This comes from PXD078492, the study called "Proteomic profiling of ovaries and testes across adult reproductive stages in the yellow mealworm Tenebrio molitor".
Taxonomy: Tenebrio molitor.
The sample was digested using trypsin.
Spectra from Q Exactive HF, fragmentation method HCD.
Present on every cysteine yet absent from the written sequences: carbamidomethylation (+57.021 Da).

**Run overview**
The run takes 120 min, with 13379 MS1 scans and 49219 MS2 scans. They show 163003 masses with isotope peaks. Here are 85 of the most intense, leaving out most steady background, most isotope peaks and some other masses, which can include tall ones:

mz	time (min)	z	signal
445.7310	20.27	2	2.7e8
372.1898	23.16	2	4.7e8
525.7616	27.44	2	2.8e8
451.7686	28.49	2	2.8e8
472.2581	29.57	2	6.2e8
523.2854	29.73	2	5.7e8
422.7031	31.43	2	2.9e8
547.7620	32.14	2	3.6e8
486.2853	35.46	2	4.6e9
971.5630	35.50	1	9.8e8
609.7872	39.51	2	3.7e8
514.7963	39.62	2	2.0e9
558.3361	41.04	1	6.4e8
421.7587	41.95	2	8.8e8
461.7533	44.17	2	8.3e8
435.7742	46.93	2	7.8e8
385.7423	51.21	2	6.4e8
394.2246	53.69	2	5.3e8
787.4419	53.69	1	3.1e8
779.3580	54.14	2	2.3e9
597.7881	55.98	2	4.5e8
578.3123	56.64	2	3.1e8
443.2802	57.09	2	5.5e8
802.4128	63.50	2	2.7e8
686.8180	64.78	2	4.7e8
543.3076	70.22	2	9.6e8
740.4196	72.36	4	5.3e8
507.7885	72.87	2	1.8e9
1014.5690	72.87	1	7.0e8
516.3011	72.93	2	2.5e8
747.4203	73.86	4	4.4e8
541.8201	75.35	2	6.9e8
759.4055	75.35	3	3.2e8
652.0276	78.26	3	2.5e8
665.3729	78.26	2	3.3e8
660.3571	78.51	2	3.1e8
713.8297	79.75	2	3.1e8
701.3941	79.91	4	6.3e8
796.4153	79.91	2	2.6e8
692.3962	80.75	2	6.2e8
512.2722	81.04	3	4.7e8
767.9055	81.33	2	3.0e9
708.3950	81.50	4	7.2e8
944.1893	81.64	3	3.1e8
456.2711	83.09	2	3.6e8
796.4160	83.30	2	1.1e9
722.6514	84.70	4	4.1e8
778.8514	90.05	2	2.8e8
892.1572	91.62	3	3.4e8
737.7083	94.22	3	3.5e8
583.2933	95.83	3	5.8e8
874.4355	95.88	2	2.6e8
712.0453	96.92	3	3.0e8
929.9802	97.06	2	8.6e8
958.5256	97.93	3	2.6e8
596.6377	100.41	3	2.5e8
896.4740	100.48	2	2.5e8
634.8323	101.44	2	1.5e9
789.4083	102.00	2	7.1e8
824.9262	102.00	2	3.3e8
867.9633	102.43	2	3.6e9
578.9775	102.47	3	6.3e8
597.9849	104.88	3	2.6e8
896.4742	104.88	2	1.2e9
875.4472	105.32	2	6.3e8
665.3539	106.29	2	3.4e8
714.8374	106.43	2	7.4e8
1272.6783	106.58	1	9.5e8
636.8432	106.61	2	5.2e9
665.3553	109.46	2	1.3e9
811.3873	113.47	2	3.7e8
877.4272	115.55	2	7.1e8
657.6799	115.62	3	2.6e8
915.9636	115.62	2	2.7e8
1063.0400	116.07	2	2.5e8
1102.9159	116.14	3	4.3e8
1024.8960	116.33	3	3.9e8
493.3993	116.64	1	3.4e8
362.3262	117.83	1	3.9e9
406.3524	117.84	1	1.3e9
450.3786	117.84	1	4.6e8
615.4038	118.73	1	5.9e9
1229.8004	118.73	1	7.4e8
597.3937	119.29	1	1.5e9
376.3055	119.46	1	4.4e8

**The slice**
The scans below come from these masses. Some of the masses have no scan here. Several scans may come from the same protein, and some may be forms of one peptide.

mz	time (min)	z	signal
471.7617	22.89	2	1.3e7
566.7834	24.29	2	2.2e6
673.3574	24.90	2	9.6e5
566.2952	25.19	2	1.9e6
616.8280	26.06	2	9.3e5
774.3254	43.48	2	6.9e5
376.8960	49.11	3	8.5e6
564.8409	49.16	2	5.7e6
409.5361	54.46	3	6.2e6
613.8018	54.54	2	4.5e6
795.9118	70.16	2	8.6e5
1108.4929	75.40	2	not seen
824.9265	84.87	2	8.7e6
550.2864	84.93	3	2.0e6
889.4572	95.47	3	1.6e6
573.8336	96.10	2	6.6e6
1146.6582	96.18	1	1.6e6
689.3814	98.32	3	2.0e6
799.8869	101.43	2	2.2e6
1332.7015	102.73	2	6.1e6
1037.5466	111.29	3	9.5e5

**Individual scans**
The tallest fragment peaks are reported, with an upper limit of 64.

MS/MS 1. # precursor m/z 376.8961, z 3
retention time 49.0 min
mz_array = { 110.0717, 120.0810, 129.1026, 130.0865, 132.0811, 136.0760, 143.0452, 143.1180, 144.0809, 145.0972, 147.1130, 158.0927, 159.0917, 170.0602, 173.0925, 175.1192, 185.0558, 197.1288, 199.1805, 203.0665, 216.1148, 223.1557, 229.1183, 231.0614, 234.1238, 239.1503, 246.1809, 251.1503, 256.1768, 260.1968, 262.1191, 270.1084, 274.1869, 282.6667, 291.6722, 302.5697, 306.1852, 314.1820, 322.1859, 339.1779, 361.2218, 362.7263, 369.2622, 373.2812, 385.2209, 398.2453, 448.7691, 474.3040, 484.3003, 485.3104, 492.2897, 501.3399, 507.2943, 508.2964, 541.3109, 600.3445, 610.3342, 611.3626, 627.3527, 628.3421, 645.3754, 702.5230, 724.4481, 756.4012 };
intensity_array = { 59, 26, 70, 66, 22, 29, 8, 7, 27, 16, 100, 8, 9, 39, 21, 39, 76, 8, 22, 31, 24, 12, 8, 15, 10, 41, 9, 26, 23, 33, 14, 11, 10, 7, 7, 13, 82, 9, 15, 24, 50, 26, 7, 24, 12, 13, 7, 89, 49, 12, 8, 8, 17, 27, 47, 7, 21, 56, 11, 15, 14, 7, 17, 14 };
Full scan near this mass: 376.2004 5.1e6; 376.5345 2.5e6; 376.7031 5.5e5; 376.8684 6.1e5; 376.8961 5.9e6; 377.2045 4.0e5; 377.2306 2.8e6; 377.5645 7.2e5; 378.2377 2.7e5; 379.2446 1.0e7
Best hit: VRLDGSQLIK (near certain, 99%)
Source protein: Nuclear inhibitor of protein phosphatase 1 (GEV33_009855, A0A8J6HEK1)
Identified fragments:
m/z 147.1130: y1+
m/z 260.1968: y2+
m/z 373.2812: y3+
m/z 501.3399: y4+
m/z 256.1768: b2+
m/z 369.2622: b3+
m/z 541.3109: b5+
m/z 628.3421: b6+
m/z 756.4012: b7+
m/z 129.1026: y1-H2O+
m/z 130.0865: y1-NH3+
m/z 239.1503: b2-NH3+
m/z 120.0810: b2-NH3++
m/z 610.3342: b6-H2O+
m/z 600.3445: a6+
m/z 385.2209: int(RLD)

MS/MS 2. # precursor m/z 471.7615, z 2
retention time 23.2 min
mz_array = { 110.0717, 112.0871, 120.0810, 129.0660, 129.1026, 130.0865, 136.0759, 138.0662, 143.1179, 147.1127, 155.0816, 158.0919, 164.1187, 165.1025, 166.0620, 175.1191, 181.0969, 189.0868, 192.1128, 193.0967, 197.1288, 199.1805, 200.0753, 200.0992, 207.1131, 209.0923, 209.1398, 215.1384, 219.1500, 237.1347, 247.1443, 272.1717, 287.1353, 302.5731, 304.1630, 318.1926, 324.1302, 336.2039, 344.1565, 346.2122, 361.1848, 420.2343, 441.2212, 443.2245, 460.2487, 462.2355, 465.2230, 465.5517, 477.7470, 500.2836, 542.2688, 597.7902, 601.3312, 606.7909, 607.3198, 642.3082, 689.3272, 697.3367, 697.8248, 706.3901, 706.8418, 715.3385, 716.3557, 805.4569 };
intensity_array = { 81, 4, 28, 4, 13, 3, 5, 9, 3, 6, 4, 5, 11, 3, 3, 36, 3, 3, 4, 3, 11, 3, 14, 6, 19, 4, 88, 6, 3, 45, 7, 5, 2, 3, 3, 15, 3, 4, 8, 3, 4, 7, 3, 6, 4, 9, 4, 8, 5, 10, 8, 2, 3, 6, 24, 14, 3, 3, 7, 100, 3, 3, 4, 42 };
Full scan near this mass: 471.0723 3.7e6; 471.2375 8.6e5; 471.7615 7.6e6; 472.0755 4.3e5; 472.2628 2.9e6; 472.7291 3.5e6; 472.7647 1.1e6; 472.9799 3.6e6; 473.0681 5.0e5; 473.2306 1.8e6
Best hit: HVVFVGER (near certain, 99%)
Source protein: Nuclear inhibitor of protein phosphatase 1 (GEV33_009855, A0A8J6HEK1)
Identified fragments:
m/z 175.1191: y1+
m/z 304.1630: y2+
m/z 361.1848: y3+
m/z 460.2487: y4+
m/z 607.3198: y5+
m/z 706.3901: y6+
m/z 805.4569: y7+
m/z 237.1347: b2+
m/z 336.2039: b3+
m/z 158.0919: y1-NH3+
m/z 287.1353: y2-NH3+
m/z 344.1565: y3-NH3+
m/z 443.2245: y4-NH3+
m/z 318.1926: b3-H2O+
m/z 209.1398: a2+
m/z 219.1500: int(VF-CO)
m/z 247.1443: int(VF)
m/z 346.2122: int(VVF)
m/z 110.0717: immonium H
m/z 112.0871: immonium R-NH3
m/z 120.0810: immonium F

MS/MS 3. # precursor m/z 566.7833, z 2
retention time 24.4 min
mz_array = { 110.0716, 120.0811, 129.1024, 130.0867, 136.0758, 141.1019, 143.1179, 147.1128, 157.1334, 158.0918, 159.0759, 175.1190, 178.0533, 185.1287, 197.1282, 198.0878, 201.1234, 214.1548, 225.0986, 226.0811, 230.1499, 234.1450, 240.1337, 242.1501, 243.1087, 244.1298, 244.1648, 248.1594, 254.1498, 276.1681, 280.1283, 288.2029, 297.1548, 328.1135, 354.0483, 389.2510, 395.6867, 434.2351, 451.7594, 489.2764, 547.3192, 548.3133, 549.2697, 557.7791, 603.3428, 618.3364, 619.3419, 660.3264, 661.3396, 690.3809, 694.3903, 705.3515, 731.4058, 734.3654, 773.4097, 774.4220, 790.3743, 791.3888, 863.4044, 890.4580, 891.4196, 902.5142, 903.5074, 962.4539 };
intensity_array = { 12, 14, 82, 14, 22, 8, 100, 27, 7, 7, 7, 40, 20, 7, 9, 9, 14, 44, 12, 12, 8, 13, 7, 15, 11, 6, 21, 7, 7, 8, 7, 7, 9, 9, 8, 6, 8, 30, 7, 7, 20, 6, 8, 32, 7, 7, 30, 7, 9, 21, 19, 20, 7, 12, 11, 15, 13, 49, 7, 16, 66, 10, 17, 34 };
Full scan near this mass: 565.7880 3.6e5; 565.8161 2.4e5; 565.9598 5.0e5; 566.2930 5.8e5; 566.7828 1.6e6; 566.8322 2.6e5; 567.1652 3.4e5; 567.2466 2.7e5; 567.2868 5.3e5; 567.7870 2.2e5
Best hit: QNVGDTEITR (near certain, 99%)
Source protein: Ig-like domain-containing protein (GEV33_013353, A0A8J6L823)
Identified fragments:
m/z 175.1190: y1+
m/z 276.1681: y2+
m/z 389.2510: y3+
m/z 619.3419: y5+
m/z 734.3654: y6+
m/z 791.3888: y7+
m/z 890.4580: y8+
m/z 243.1087: b2+
m/z 158.0918: y1-NH3+
m/z 225.0986: b2-H2O+
m/z 226.0811: b2-NH3+
m/z 557.7791: precursor-H2O++

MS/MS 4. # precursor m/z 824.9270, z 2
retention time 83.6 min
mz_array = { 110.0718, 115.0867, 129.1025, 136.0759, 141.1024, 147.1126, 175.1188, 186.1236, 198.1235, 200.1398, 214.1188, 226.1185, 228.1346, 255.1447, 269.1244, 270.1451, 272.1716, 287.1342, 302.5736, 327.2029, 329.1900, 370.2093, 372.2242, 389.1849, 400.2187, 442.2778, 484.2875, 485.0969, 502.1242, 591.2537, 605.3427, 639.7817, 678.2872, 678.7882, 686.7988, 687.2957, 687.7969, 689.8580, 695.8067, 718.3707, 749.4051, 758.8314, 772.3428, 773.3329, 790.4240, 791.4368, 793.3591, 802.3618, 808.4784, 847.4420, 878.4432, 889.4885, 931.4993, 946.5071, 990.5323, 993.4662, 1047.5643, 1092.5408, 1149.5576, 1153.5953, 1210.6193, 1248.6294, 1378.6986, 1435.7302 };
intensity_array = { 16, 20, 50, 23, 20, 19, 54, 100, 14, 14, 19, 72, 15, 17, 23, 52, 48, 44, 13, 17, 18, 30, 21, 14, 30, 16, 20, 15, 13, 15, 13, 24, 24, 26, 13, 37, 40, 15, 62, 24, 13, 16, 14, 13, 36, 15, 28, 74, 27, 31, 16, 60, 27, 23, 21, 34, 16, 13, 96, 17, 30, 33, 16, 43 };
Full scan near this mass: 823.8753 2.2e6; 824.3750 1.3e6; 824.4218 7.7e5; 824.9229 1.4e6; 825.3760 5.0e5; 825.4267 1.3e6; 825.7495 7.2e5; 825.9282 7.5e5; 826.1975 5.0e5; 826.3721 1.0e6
Best hit: ATNLVGVDETTCVLR picked at isotope +1 (near certain, 99%)
Source protein: Ig-like domain-containing protein (GEV33_013353, A0A8J6L823)
Identified fragments:
m/z 175.1188: y1+
m/z 749.4051: y6+
m/z 878.4432: y7+
m/z 993.4662: y8+
m/z 1092.5408: y9+
m/z 1149.5576: y10+
m/z 1248.6294: y11+
m/z 287.1342: b3+
m/z 400.2187: b4+
m/z 269.1244: b3-H2O+
m/z 372.2242: a4+

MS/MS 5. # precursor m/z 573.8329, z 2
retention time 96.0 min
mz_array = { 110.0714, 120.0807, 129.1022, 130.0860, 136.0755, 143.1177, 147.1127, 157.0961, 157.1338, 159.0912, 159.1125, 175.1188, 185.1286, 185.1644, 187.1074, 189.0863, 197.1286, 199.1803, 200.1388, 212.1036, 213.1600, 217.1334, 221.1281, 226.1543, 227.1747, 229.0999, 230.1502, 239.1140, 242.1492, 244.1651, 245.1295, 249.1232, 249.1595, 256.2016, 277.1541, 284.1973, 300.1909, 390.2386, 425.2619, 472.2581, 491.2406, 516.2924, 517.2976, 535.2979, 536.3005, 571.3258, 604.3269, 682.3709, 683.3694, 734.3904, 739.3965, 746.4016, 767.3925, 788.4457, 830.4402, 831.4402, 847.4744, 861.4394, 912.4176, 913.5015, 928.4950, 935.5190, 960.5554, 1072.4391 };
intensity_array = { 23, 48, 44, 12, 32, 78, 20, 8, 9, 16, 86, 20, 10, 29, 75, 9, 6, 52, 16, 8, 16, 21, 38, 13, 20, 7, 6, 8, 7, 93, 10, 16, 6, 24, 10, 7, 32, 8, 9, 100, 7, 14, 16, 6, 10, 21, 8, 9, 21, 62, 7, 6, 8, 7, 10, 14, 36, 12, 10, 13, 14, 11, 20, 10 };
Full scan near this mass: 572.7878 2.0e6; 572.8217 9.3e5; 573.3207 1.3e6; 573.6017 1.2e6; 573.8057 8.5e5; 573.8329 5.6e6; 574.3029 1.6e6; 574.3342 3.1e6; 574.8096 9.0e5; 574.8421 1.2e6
Best hit: SVIIYVPMPK (near certain, 99%)
Source protein: Nuclear inhibitor of protein phosphatase 1 (GEV33_009855, A0A8J6HEK1)
Identified fragments:
m/z 147.1127: y1+
m/z 244.1651: y2+
m/z 472.2581: y4+
m/z 571.3258: y5+
m/z 734.3904: y6+
m/z 847.4744: y7+
m/z 960.5554: y8+
m/z 187.1074: b2+
m/z 300.1909: b3+
m/z 129.1022: y1-H2O+
m/z 130.0860: y1-NH3+
m/z 226.1543: y2-H2O+
m/z 830.4402: y7-NH3+
m/z 159.1125: a2+
m/z 185.1644: int(VI-CO)
m/z 197.1286: int(VP)
m/z 199.1803: int(II-CO)
m/z 213.1600: int(VI)
m/z 227.1747: int(II)
m/z 229.0999: int(PM)
m/z 249.1595: int(IY-CO)
m/z 277.1541: int(IY)
m/z 390.2386: int(IIY)
m/z 136.0755: immonium Y

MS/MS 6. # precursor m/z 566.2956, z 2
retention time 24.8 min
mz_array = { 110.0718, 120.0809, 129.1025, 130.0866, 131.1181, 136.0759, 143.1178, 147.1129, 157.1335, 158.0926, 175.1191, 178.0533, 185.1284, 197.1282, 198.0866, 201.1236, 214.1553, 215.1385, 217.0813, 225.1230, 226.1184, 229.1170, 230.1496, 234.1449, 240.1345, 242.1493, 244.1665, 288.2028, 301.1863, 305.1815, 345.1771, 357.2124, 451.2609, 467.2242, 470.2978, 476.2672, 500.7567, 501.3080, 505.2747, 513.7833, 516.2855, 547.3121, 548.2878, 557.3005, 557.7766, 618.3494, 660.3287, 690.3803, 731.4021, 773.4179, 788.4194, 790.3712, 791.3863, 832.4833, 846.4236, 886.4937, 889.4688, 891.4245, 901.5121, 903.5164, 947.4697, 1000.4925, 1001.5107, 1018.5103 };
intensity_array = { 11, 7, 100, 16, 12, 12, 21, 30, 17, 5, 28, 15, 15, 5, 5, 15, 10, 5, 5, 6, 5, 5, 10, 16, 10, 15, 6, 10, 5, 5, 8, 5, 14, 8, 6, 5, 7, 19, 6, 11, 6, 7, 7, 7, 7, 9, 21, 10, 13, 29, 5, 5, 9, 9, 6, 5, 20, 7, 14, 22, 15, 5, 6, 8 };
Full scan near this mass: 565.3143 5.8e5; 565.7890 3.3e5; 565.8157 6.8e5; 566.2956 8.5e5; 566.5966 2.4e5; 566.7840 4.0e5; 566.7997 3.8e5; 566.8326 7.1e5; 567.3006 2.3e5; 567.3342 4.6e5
Best hit: IATDTEPVSAK (very likely, 90%)
Source protein: THIF-type NAD/FAD binding fold domain-containing protein (GEV33_014362, A0A8J6LD05)
Identified fragments:
m/z 147.1129: y1+
m/z 305.1815: y3+
m/z 501.3080: y5+
m/z 731.4021: y7+
m/z 846.4236: y8+
m/z 947.4697: y9+
m/z 1018.5103: y10+
m/z 185.1284: b2+
m/z 129.1025: y1-H2O+
m/z 130.0866: y1-NH3+
m/z 201.1236: y2-NH3+
m/z 242.1493: y5-H2O++
m/z 1000.4925: y10-H2O+
m/z 500.7567: y10-H2O++
m/z 157.1335: a2+
m/z 557.3005: precursor-H2O++
m/z 557.7766: precursor-NH3++
Probably mixed in: TKATIAALESK, 2+, precursor 566.83. Ions: b2+ 230.1496, y2+ 234.1449, b3+ 301.1863, y5+ 547.3121, y6+ 618.3494, y8+ 832.4833, y9+ 903.5164

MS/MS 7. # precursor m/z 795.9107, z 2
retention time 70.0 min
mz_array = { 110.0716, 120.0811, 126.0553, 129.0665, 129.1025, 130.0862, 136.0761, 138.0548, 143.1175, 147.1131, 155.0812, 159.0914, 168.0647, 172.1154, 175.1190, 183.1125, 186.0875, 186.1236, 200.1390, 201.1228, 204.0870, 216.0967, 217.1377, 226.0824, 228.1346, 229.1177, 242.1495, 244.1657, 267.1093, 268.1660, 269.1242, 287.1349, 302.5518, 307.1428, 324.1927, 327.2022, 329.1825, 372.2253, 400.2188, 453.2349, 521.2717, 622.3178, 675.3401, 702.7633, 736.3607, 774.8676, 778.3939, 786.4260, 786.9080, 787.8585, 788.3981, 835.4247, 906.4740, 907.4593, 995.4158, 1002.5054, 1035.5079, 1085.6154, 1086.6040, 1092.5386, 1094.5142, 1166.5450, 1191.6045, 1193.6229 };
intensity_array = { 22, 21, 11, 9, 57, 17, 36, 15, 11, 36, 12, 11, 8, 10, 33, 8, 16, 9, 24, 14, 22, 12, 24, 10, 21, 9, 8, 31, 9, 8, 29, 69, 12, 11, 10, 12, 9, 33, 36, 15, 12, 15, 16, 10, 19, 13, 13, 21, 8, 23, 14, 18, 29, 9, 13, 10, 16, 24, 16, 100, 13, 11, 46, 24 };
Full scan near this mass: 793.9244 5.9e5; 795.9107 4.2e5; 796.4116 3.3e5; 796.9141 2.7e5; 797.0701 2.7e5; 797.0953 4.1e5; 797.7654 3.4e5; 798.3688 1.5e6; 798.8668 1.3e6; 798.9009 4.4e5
Best hit: ATNLVGEAVNTCTIK (near certain, 99%)
Source protein: Ig-like domain-containing protein (GEV33_013353, A0A8J6L823)
Identified fragments:
m/z 147.1131: y1+
m/z 521.2717: y4+
m/z 622.3178: y5+
m/z 736.3607: y6+
m/z 835.4247: y7+
m/z 906.4740: y8+
m/z 1035.5079: y9+
m/z 1092.5386: y10+
m/z 1191.6045: y11+
m/z 287.1349: b3+
m/z 400.2188: b4+
m/z 129.1025: y1-H2O+
m/z 130.0862: y1-NH3+
m/z 155.0812: b2-H2O+
m/z 269.1242: b3-H2O+
m/z 372.2253: a4+
m/z 786.9080: precursor-H2O++
m/z 327.2022: int(NLV)
m/z 329.1825: int(TNL)

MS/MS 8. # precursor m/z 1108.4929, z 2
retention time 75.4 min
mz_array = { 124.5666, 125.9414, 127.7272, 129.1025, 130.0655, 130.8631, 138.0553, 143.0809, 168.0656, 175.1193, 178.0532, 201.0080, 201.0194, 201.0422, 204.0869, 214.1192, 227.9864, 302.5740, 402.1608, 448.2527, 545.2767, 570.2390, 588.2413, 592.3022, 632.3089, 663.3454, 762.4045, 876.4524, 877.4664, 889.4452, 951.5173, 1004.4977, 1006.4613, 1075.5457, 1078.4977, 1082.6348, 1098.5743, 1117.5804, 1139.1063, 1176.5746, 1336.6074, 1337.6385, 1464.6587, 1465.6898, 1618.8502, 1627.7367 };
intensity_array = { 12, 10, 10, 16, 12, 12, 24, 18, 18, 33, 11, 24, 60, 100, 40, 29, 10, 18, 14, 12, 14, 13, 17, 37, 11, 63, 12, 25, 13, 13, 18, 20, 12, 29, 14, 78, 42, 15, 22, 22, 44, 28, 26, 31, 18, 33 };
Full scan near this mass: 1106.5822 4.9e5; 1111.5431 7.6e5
Best hit: ASDAGWYQCTAQNVAGSTATR picked at isotope +1 (near certain, 99%)
Source protein: Ig-like domain-containing protein (GEV33_013353, A0A8J6L823)
Identified fragments:
m/z 175.1193: y1+
m/z 448.2527: y4+
m/z 592.3022: y6+
m/z 663.3454: y7+
m/z 762.4045: y8+
m/z 876.4524: y9+
m/z 1004.4977: y10+
m/z 1075.5457: y11+
m/z 1176.5746: y12+
m/z 1336.6074: y13+
m/z 1464.6587: y14+
m/z 1627.7367: y15+
m/z 402.1608: b5+
m/z 588.2413: b6+
m/z 570.2390: b6-H2O+

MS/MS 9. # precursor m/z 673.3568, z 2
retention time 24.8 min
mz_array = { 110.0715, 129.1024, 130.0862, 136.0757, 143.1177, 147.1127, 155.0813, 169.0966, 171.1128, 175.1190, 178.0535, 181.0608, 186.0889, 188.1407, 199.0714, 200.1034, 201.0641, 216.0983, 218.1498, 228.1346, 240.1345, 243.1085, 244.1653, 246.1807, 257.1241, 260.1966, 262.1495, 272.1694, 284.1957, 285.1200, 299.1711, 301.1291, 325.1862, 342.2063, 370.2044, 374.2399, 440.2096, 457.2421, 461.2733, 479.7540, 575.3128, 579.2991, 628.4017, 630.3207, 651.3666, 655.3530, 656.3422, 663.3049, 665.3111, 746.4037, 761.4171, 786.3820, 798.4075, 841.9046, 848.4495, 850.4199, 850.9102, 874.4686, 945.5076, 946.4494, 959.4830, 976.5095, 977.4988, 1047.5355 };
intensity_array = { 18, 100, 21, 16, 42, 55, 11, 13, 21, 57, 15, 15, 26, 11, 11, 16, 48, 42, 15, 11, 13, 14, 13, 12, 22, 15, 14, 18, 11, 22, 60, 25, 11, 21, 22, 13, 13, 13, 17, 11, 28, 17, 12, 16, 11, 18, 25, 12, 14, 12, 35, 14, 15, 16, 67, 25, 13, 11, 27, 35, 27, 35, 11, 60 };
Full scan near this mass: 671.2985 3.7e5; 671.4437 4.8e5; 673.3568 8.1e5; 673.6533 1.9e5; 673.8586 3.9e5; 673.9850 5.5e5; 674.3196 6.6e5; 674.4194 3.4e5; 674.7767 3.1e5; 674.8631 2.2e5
Best hit: LGQAQSSVNTNVK (near certain, 99%)
Source protein: Ig-like domain-containing protein (GEV33_013353, A0A8J6L823)
Identified fragments:
m/z 147.1127: y1+
m/z 246.1807: y2+
m/z 461.2733: y4+
m/z 575.3128: y5+
m/z 761.4171: y7+
m/z 848.4495: y8+
m/z 976.5095: y9+
m/z 1047.5355: y10+
m/z 171.1128: b2+
m/z 299.1711: b3+
m/z 370.2044: b4+
m/z 129.1024: y1-H2O+
m/z 130.0862: y1-NH3+
m/z 959.4830: y9-NH3+
m/z 479.7540: y9-H2O++
m/z 579.2991: y11-H2O++
m/z 143.1177: a2+
m/z 257.1241: int(GQA)

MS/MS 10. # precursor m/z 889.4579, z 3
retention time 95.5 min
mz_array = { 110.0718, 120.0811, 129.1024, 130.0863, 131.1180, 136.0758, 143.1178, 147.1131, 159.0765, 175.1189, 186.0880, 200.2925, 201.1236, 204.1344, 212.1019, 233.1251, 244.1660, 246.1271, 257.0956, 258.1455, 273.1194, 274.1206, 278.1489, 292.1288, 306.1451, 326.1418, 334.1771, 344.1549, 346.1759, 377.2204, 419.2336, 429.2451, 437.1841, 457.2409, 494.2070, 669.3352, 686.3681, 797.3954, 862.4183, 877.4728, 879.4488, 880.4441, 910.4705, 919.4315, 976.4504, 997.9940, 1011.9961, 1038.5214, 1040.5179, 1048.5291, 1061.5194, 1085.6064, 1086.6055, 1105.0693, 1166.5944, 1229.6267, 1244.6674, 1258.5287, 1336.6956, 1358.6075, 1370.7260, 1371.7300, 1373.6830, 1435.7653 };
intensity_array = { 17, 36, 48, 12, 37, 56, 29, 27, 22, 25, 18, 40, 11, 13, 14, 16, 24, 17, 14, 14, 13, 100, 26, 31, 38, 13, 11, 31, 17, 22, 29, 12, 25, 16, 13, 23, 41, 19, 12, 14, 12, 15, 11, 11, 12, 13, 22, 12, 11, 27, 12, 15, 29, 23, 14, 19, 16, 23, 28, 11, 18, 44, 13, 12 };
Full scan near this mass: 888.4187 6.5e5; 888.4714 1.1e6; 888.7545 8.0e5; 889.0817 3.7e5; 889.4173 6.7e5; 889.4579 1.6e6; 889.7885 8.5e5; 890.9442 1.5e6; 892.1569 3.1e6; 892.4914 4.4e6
Best hit: ASGQIITSTQNEVGLQQIQHLEDR picked at isotope +1 (near certain, 99%)
Source protein: Ig-like domain-containing protein (GEV33_013353, A0A8J6L823)
Identified fragments:
m/z 175.1189: y1+
m/z 669.3352: y5+
m/z 797.3954: y6+
m/z 910.4705: y7+
m/z 1038.5214: y8+
m/z 1166.5944: y9+
m/z 1336.6956: y11+
m/z 1435.7653: y12+
m/z 997.9940: y17++
m/z 1048.5291: y18++
m/z 1105.0693: y19++
m/z 159.0765: b2+
m/z 344.1549: b4+
m/z 457.2409: b5+
m/z 273.1194: y2-NH3+
m/z 326.1418: b4-H2O+
m/z 429.2451: a5+
m/z 110.0718: immonium H

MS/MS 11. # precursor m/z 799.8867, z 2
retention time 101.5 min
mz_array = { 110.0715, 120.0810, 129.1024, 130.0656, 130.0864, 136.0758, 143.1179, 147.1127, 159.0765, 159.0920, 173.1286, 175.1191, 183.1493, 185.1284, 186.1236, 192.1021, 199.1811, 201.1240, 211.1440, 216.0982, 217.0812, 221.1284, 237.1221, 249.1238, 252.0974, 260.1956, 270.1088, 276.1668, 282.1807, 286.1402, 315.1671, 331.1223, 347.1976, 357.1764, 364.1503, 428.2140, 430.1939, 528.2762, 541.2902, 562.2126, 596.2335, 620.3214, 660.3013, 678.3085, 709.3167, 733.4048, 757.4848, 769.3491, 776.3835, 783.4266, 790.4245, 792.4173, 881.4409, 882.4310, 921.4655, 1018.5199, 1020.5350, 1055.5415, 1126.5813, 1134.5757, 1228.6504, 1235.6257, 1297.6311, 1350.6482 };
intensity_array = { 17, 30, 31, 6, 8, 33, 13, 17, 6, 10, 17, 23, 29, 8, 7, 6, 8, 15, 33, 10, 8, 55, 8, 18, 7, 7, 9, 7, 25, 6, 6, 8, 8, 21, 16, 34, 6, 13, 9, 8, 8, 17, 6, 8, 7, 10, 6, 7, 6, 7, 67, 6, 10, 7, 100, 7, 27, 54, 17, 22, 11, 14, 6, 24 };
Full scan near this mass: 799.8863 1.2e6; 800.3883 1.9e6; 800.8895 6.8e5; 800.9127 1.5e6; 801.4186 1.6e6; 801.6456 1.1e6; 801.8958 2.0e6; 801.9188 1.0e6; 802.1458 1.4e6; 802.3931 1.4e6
Best hit: TFDTNVMGLCIATR (near certain, 99%)
Source protein: Farnesol dehydrogenase-like (GEV33_003609, A0A8J6HR86)
Identified fragments:
m/z 175.1191: y1+
m/z 276.1668: y2+
m/z 620.3214: y5+
m/z 733.4048: y6+
m/z 790.4245: y7+
m/z 921.4655: y8+
m/z 1020.5350: y9+
m/z 1134.5757: y10+
m/z 1235.6257: y11+
m/z 1350.6482: y12+
m/z 249.1238: b2+
m/z 364.1503: b3+
m/z 678.3085: b6+
m/z 562.2126: b5-NH3+
m/z 660.3013: b6-H2O+
m/z 221.1284: a2+
m/z 185.1284: int(IA)
m/z 216.0982: int(TN)
m/z 217.0812: int(DT)
m/z 315.1671: int(TNV)
m/z 331.1223: int(DTN)
m/z 430.1939: int(DTNV)
m/z 120.0810: immonium F

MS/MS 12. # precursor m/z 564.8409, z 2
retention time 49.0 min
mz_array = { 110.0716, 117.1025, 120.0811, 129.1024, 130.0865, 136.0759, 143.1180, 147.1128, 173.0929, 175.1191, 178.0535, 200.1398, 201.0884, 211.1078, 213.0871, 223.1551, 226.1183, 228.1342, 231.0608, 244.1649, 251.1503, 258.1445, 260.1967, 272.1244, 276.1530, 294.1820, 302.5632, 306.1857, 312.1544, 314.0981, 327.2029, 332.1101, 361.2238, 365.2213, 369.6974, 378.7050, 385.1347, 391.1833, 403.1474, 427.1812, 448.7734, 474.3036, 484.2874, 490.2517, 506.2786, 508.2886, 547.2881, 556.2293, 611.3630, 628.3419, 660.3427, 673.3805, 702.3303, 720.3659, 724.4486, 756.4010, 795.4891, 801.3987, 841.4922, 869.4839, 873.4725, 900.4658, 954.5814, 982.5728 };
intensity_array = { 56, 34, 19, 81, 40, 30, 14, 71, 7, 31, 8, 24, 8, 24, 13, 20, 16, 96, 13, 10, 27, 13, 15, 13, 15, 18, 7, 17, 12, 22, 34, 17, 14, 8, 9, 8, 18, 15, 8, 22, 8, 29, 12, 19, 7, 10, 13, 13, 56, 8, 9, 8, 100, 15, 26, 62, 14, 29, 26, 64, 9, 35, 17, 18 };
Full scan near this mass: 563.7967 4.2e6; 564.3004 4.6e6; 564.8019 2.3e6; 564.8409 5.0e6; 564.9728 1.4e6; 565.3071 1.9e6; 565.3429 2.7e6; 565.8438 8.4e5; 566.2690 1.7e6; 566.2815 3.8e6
The same neutral mass as scan 1, in a different charge state and at about the same time. The peaks in common include scan 1's b6+, b7+, y1+ and y2+.
Best hit: VRLDGSQLIK (near certain, 98%)
Source protein: Nuclear inhibitor of protein phosphatase 1 (GEV33_009855, A0A8J6HEK1)
Identified fragments:
m/z 147.1128: y1+
m/z 260.1967: y2+
m/z 484.2874: b4+
m/z 628.3419: b6+
m/z 756.4010: b7+
m/z 378.7050: b7++
m/z 869.4839: b8+
m/z 982.5728: b9+
m/z 129.1024: y1-H2O+
m/z 130.0865: y1-NH3+
m/z 369.6974: b7-H2O++
m/z 841.4922: a8+

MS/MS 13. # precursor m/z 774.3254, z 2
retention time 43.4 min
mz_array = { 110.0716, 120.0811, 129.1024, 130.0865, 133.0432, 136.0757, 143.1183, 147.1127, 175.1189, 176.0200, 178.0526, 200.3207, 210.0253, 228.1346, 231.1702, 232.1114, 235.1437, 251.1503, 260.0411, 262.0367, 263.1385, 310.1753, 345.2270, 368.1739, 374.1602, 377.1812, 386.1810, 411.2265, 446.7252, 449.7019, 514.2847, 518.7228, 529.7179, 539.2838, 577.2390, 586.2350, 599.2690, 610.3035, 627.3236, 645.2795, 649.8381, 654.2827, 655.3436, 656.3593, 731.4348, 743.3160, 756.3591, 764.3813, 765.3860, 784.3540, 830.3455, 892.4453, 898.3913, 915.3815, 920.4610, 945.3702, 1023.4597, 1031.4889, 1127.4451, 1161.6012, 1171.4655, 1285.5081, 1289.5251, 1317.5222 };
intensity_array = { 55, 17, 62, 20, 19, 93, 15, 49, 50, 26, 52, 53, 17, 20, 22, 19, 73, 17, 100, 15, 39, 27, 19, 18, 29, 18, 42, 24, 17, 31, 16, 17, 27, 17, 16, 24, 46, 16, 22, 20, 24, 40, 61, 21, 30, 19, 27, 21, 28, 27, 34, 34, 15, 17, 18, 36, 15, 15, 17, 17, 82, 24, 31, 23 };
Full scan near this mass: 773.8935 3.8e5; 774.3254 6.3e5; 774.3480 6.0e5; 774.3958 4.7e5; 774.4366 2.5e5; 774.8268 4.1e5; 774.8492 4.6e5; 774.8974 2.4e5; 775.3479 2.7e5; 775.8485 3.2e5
Best hit: YVNPEDSGSYTCR (near certain, 99%)
Source protein: Ig-like domain-containing protein (GEV33_013353, A0A8J6L823)
Identified fragments:
m/z 175.1189: y1+
m/z 743.3160: y6+
m/z 830.3455: y7+
m/z 945.3702: y8+
m/z 1171.4655: y10+
m/z 586.2350: y10++
m/z 1285.5081: y11+
m/z 263.1385: b2+
m/z 377.1812: b3+
m/z 235.1437: a2+
m/z 133.0432: immonium C(cam)
m/z 136.0757: immonium Y
Probably mixed in: RGCPQGQNCCVLV, 2+, precursor 774.35. Ions: y2+ 231.1702, b3+ 374.1602, b5+ 599.2690, b7+ 784.3540, b8+ 898.3913, b11+ 1317.5222

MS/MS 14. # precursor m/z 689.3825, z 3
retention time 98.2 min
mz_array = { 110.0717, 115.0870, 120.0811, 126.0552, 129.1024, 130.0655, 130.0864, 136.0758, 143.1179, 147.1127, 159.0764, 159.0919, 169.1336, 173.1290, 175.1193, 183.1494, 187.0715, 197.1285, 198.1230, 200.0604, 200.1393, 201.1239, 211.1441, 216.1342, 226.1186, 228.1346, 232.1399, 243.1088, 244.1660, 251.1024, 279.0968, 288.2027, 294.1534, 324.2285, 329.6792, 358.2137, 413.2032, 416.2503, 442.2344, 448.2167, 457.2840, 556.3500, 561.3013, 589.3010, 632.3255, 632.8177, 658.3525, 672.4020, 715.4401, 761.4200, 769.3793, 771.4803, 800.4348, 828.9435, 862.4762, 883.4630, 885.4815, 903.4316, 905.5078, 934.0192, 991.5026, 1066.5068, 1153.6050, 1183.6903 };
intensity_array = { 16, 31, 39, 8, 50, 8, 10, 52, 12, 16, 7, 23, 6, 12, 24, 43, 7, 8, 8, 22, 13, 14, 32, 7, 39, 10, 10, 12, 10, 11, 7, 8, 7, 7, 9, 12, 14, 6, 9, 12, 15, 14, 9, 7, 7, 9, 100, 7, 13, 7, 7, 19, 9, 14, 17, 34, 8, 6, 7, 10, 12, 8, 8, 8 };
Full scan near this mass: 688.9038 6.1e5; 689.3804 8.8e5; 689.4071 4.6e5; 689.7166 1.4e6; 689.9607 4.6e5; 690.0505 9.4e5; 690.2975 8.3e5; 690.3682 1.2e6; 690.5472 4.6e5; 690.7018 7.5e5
Best hit: SKPIFVVPLSDPQPLSEGR (near certain, 99%)
Source protein: Ig-like domain-containing protein (GEV33_013353, A0A8J6L823)
Identified fragments:
m/z 175.1193: y1+
m/z 232.1399: y2+
m/z 448.2167: y4+
m/z 561.3013: y5+
m/z 658.3525: y6+
m/z 329.6792: y6++
m/z 883.4630: y8+
m/z 442.2344: y8++
m/z 216.1342: b2+
m/z 672.4020: b6+
m/z 771.4803: b7+
m/z 1183.6903: b11+
m/z 769.3793: y7-NH3+
m/z 198.1230: b2-H2O+
m/z 358.2137: int(PIF)
m/z 413.2032: int(PLSD)
m/z 457.2840: int(PIFV)
m/z 556.3500: int(PIFVV)
m/z 120.0811: immonium F

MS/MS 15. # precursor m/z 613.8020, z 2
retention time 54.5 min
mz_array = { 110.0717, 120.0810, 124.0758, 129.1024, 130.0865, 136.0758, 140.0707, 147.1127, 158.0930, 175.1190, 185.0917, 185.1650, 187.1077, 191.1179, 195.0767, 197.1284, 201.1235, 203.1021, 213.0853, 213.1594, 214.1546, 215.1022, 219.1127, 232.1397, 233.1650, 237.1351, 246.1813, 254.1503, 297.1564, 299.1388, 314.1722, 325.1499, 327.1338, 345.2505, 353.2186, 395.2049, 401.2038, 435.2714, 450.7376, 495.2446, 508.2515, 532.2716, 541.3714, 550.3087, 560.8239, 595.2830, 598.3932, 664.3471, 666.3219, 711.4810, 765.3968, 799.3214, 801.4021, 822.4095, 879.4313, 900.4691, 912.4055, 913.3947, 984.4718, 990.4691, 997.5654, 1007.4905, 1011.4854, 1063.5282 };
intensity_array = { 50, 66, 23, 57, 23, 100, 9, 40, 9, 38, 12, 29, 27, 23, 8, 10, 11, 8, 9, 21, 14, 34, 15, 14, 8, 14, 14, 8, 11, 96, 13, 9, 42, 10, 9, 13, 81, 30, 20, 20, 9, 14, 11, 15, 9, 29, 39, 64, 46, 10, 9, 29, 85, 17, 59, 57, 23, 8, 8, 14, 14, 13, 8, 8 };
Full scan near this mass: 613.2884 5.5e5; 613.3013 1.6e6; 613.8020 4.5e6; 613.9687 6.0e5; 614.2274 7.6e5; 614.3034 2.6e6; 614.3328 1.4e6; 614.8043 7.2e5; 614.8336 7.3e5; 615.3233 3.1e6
Best hit: FAQGGVASFEGR picked at isotope +1 (near certain, 99%)
Source protein: Ig-like domain-containing protein (GEV33_013353, A0A8J6L823)
Identified fragments:
m/z 175.1190: y1+
m/z 232.1397: y2+
m/z 508.2515: y4+
m/z 595.2830: y5+
m/z 666.3219: y6+
m/z 822.4095: y8+
m/z 879.4313: y9+
m/z 1007.4905: y10+
m/z 219.1127: b2+
m/z 158.0930: y1-NH3+
m/z 325.1499: y6-NH3++
m/z 990.4691: y10-NH3+
m/z 495.2446: y10-H2O++
m/z 191.1179: a2+
m/z 120.0810: immonium F

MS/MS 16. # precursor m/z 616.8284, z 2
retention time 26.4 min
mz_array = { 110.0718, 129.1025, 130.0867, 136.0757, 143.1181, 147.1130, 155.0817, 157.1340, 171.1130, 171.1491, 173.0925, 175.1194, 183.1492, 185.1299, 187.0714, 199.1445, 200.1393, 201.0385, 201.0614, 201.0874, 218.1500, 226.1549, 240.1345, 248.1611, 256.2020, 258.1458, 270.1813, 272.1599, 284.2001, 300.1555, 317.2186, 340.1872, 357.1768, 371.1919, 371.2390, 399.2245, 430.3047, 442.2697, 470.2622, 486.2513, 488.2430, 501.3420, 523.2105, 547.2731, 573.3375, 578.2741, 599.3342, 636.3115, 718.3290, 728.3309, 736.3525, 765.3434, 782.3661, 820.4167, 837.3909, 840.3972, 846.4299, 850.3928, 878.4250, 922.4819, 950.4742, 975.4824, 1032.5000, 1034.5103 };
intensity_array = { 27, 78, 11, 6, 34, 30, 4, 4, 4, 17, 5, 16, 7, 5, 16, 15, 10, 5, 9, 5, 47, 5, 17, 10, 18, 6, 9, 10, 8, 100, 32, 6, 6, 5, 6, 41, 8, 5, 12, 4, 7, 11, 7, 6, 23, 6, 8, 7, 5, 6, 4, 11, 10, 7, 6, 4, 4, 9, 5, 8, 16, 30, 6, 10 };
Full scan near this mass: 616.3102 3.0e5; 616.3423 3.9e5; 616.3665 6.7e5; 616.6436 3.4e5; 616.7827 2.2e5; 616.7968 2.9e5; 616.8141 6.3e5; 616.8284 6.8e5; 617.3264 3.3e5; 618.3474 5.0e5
Best hit: VVALNSAGEASSK (very likely, 90%)
Source protein: Ig-like domain-containing protein (GEV33_013353, A0A8J6L823)
Identified fragments:
m/z 147.1130: y1+
m/z 578.2741: y6+
m/z 736.3525: y8+
m/z 850.3928: y9+
m/z 1034.5103: y11+
m/z 199.1445: b2+
m/z 270.1813: b3+
m/z 129.1025: y1-H2O+
m/z 130.0867: y1-NH3+
m/z 718.3290: y8-H2O+
m/z 171.1491: a2+

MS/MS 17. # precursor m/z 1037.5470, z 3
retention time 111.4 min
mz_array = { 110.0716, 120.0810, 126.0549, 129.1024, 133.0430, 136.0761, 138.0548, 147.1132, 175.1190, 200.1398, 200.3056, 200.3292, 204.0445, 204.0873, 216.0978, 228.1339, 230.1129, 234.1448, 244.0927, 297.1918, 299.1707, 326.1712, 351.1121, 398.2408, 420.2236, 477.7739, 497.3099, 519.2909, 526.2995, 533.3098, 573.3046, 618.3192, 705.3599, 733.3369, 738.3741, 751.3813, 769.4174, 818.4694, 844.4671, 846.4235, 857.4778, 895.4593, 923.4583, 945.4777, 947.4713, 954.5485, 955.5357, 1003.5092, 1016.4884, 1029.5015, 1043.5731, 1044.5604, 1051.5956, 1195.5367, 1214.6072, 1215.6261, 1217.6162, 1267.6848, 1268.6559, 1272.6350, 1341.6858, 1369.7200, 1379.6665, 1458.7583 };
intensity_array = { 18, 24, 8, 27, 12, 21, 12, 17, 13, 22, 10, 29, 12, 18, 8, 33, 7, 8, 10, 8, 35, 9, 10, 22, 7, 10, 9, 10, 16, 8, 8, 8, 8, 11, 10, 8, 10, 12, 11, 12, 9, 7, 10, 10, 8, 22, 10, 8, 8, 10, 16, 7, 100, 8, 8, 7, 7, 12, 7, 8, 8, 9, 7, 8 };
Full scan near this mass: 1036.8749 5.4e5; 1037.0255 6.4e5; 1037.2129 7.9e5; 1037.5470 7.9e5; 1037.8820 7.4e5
Best hit: NIAVVSGQPAKFECIVQSEPPPNILWSK picked at isotope +2 (near certain, 99%)
Source protein: Ig-like domain-containing protein (GEV33_013353, A0A8J6L823)
Identified fragments:
m/z 147.1132: y1+
m/z 234.1448: y2+
m/z 420.2236: y3+
m/z 533.3098: y4+
m/z 857.4778: y7+
m/z 954.5485: y8+
m/z 477.7739: y8++
m/z 1051.5956: y9+
m/z 526.2995: y9++
m/z 1267.6848: y11+
m/z 228.1339: b2+
m/z 299.1707: b3+
m/z 398.2408: b4+
m/z 497.3099: b5+
m/z 769.4174: b8+
m/z 751.3813: b14++
m/z 1029.5015: b19++
m/z 129.1024: y1-H2O+
m/z 200.1398: a2+
m/z 216.0978: int(QS)
m/z 297.1918: int(PAK)
m/z 519.2909: int(PPPNI)
m/z 573.3046: int(PAKFE)
m/z 733.3369: int(PAKFEC)
m/z 120.0810: immonium F
m/z 133.0430: immonium C(cam)

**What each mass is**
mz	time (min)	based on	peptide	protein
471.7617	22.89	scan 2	HVVFVGER	Nuclear inhibitor of protein phosphatase 1 (A0A8J6HEK1)
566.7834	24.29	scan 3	QNVGDTEITR	Ig-like domain-containing protein (A0A8J6L823)
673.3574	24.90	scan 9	LGQAQSSVNTNVK	Ig-like domain-containing protein (A0A8J6L823)
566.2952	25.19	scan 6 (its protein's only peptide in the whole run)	IATDTEPVSAK	THIF-type NAD/FAD binding fold domain-containing protein (A0A8J6LD05) (rests on one peptide)
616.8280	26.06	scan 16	VVALNSAGEASSK	Ig-like domain-containing protein (A0A8J6L823)
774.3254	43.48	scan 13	YVNPEDSGSYTCR	Ig-like domain-containing protein (A0A8J6L823)
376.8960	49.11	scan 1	VRLDGSQLIK	Nuclear inhibitor of protein phosphatase 1 (A0A8J6HEK1)
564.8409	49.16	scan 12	VRLDGSQLIK	Nuclear inhibitor of protein phosphatase 1 (A0A8J6HEK1)
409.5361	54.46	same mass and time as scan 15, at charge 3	FAQGGVASFEGR picked at isotope +1	Ig-like domain-containing protein (A0A8J6L823)
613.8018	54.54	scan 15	FAQGGVASFEGR picked at isotope +1	Ig-like domain-containing protein (A0A8J6L823)
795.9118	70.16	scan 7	ATNLVGEAVNTCTIK	Ig-like domain-containing protein (A0A8J6L823)
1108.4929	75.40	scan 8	ASDAGWYQCTAQNVAGSTATR picked at isotope +1	Ig-like domain-containing protein (A0A8J6L823)
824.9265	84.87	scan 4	ATNLVGVDETTCVLR picked at isotope +1	Ig-like domain-containing protein (A0A8J6L823)
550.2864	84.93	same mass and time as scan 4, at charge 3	ATNLVGVDETTCVLR picked at isotope +1	Ig-like domain-containing protein (A0A8J6L823)
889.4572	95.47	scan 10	ASGQIITSTQNEVGLQQIQHLEDR picked at isotope +1	Ig-like domain-containing protein (A0A8J6L823)
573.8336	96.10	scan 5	SVIIYVPMPK	Nuclear inhibitor of protein phosphatase 1 (A0A8J6HEK1)
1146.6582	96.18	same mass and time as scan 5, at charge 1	SVIIYVPMPK	Nuclear inhibitor of protein phosphatase 1 (A0A8J6HEK1)
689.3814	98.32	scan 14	SKPIFVVPLSDPQPLSEGR	Ig-like domain-containing protein (A0A8J6L823)
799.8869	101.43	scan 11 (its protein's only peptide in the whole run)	TFDTNVMGLCIATR	Farnesol dehydrogenase-like (A0A8J6HR86) (rests on one peptide)
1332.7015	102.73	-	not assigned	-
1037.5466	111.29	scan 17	NIAVVSGQPAKFECIVQSEPPPNILWSK picked at isotope +2	Ig-like domain-containing protein (A0A8J6L823)

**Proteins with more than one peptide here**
- Scans 1, 2, 5 and 12: 3 peptides of Nuclear inhibitor of protein phosphatase 1 (GEV33_009855, A0A8J6HEK1). These scans cover residues 1209-1218, 1241-1248 and 1296-1305 of its 1344 residues.
- Scans 3, 4, 7, 8, 9, 10, 13, 14, 15, 16 and 17: 11 peptides of Ig-like domain-containing protein (GEV33_013353, A0A8J6L823). These scans cover residues 3301-3313, 5271-5298, 5860-5871, 6300-6320, 6920-6938, 7266-7280, 7283-7306, 7519-7531, 7670-7682, 7932-7946 and 10156-10165 of its 10602 residues.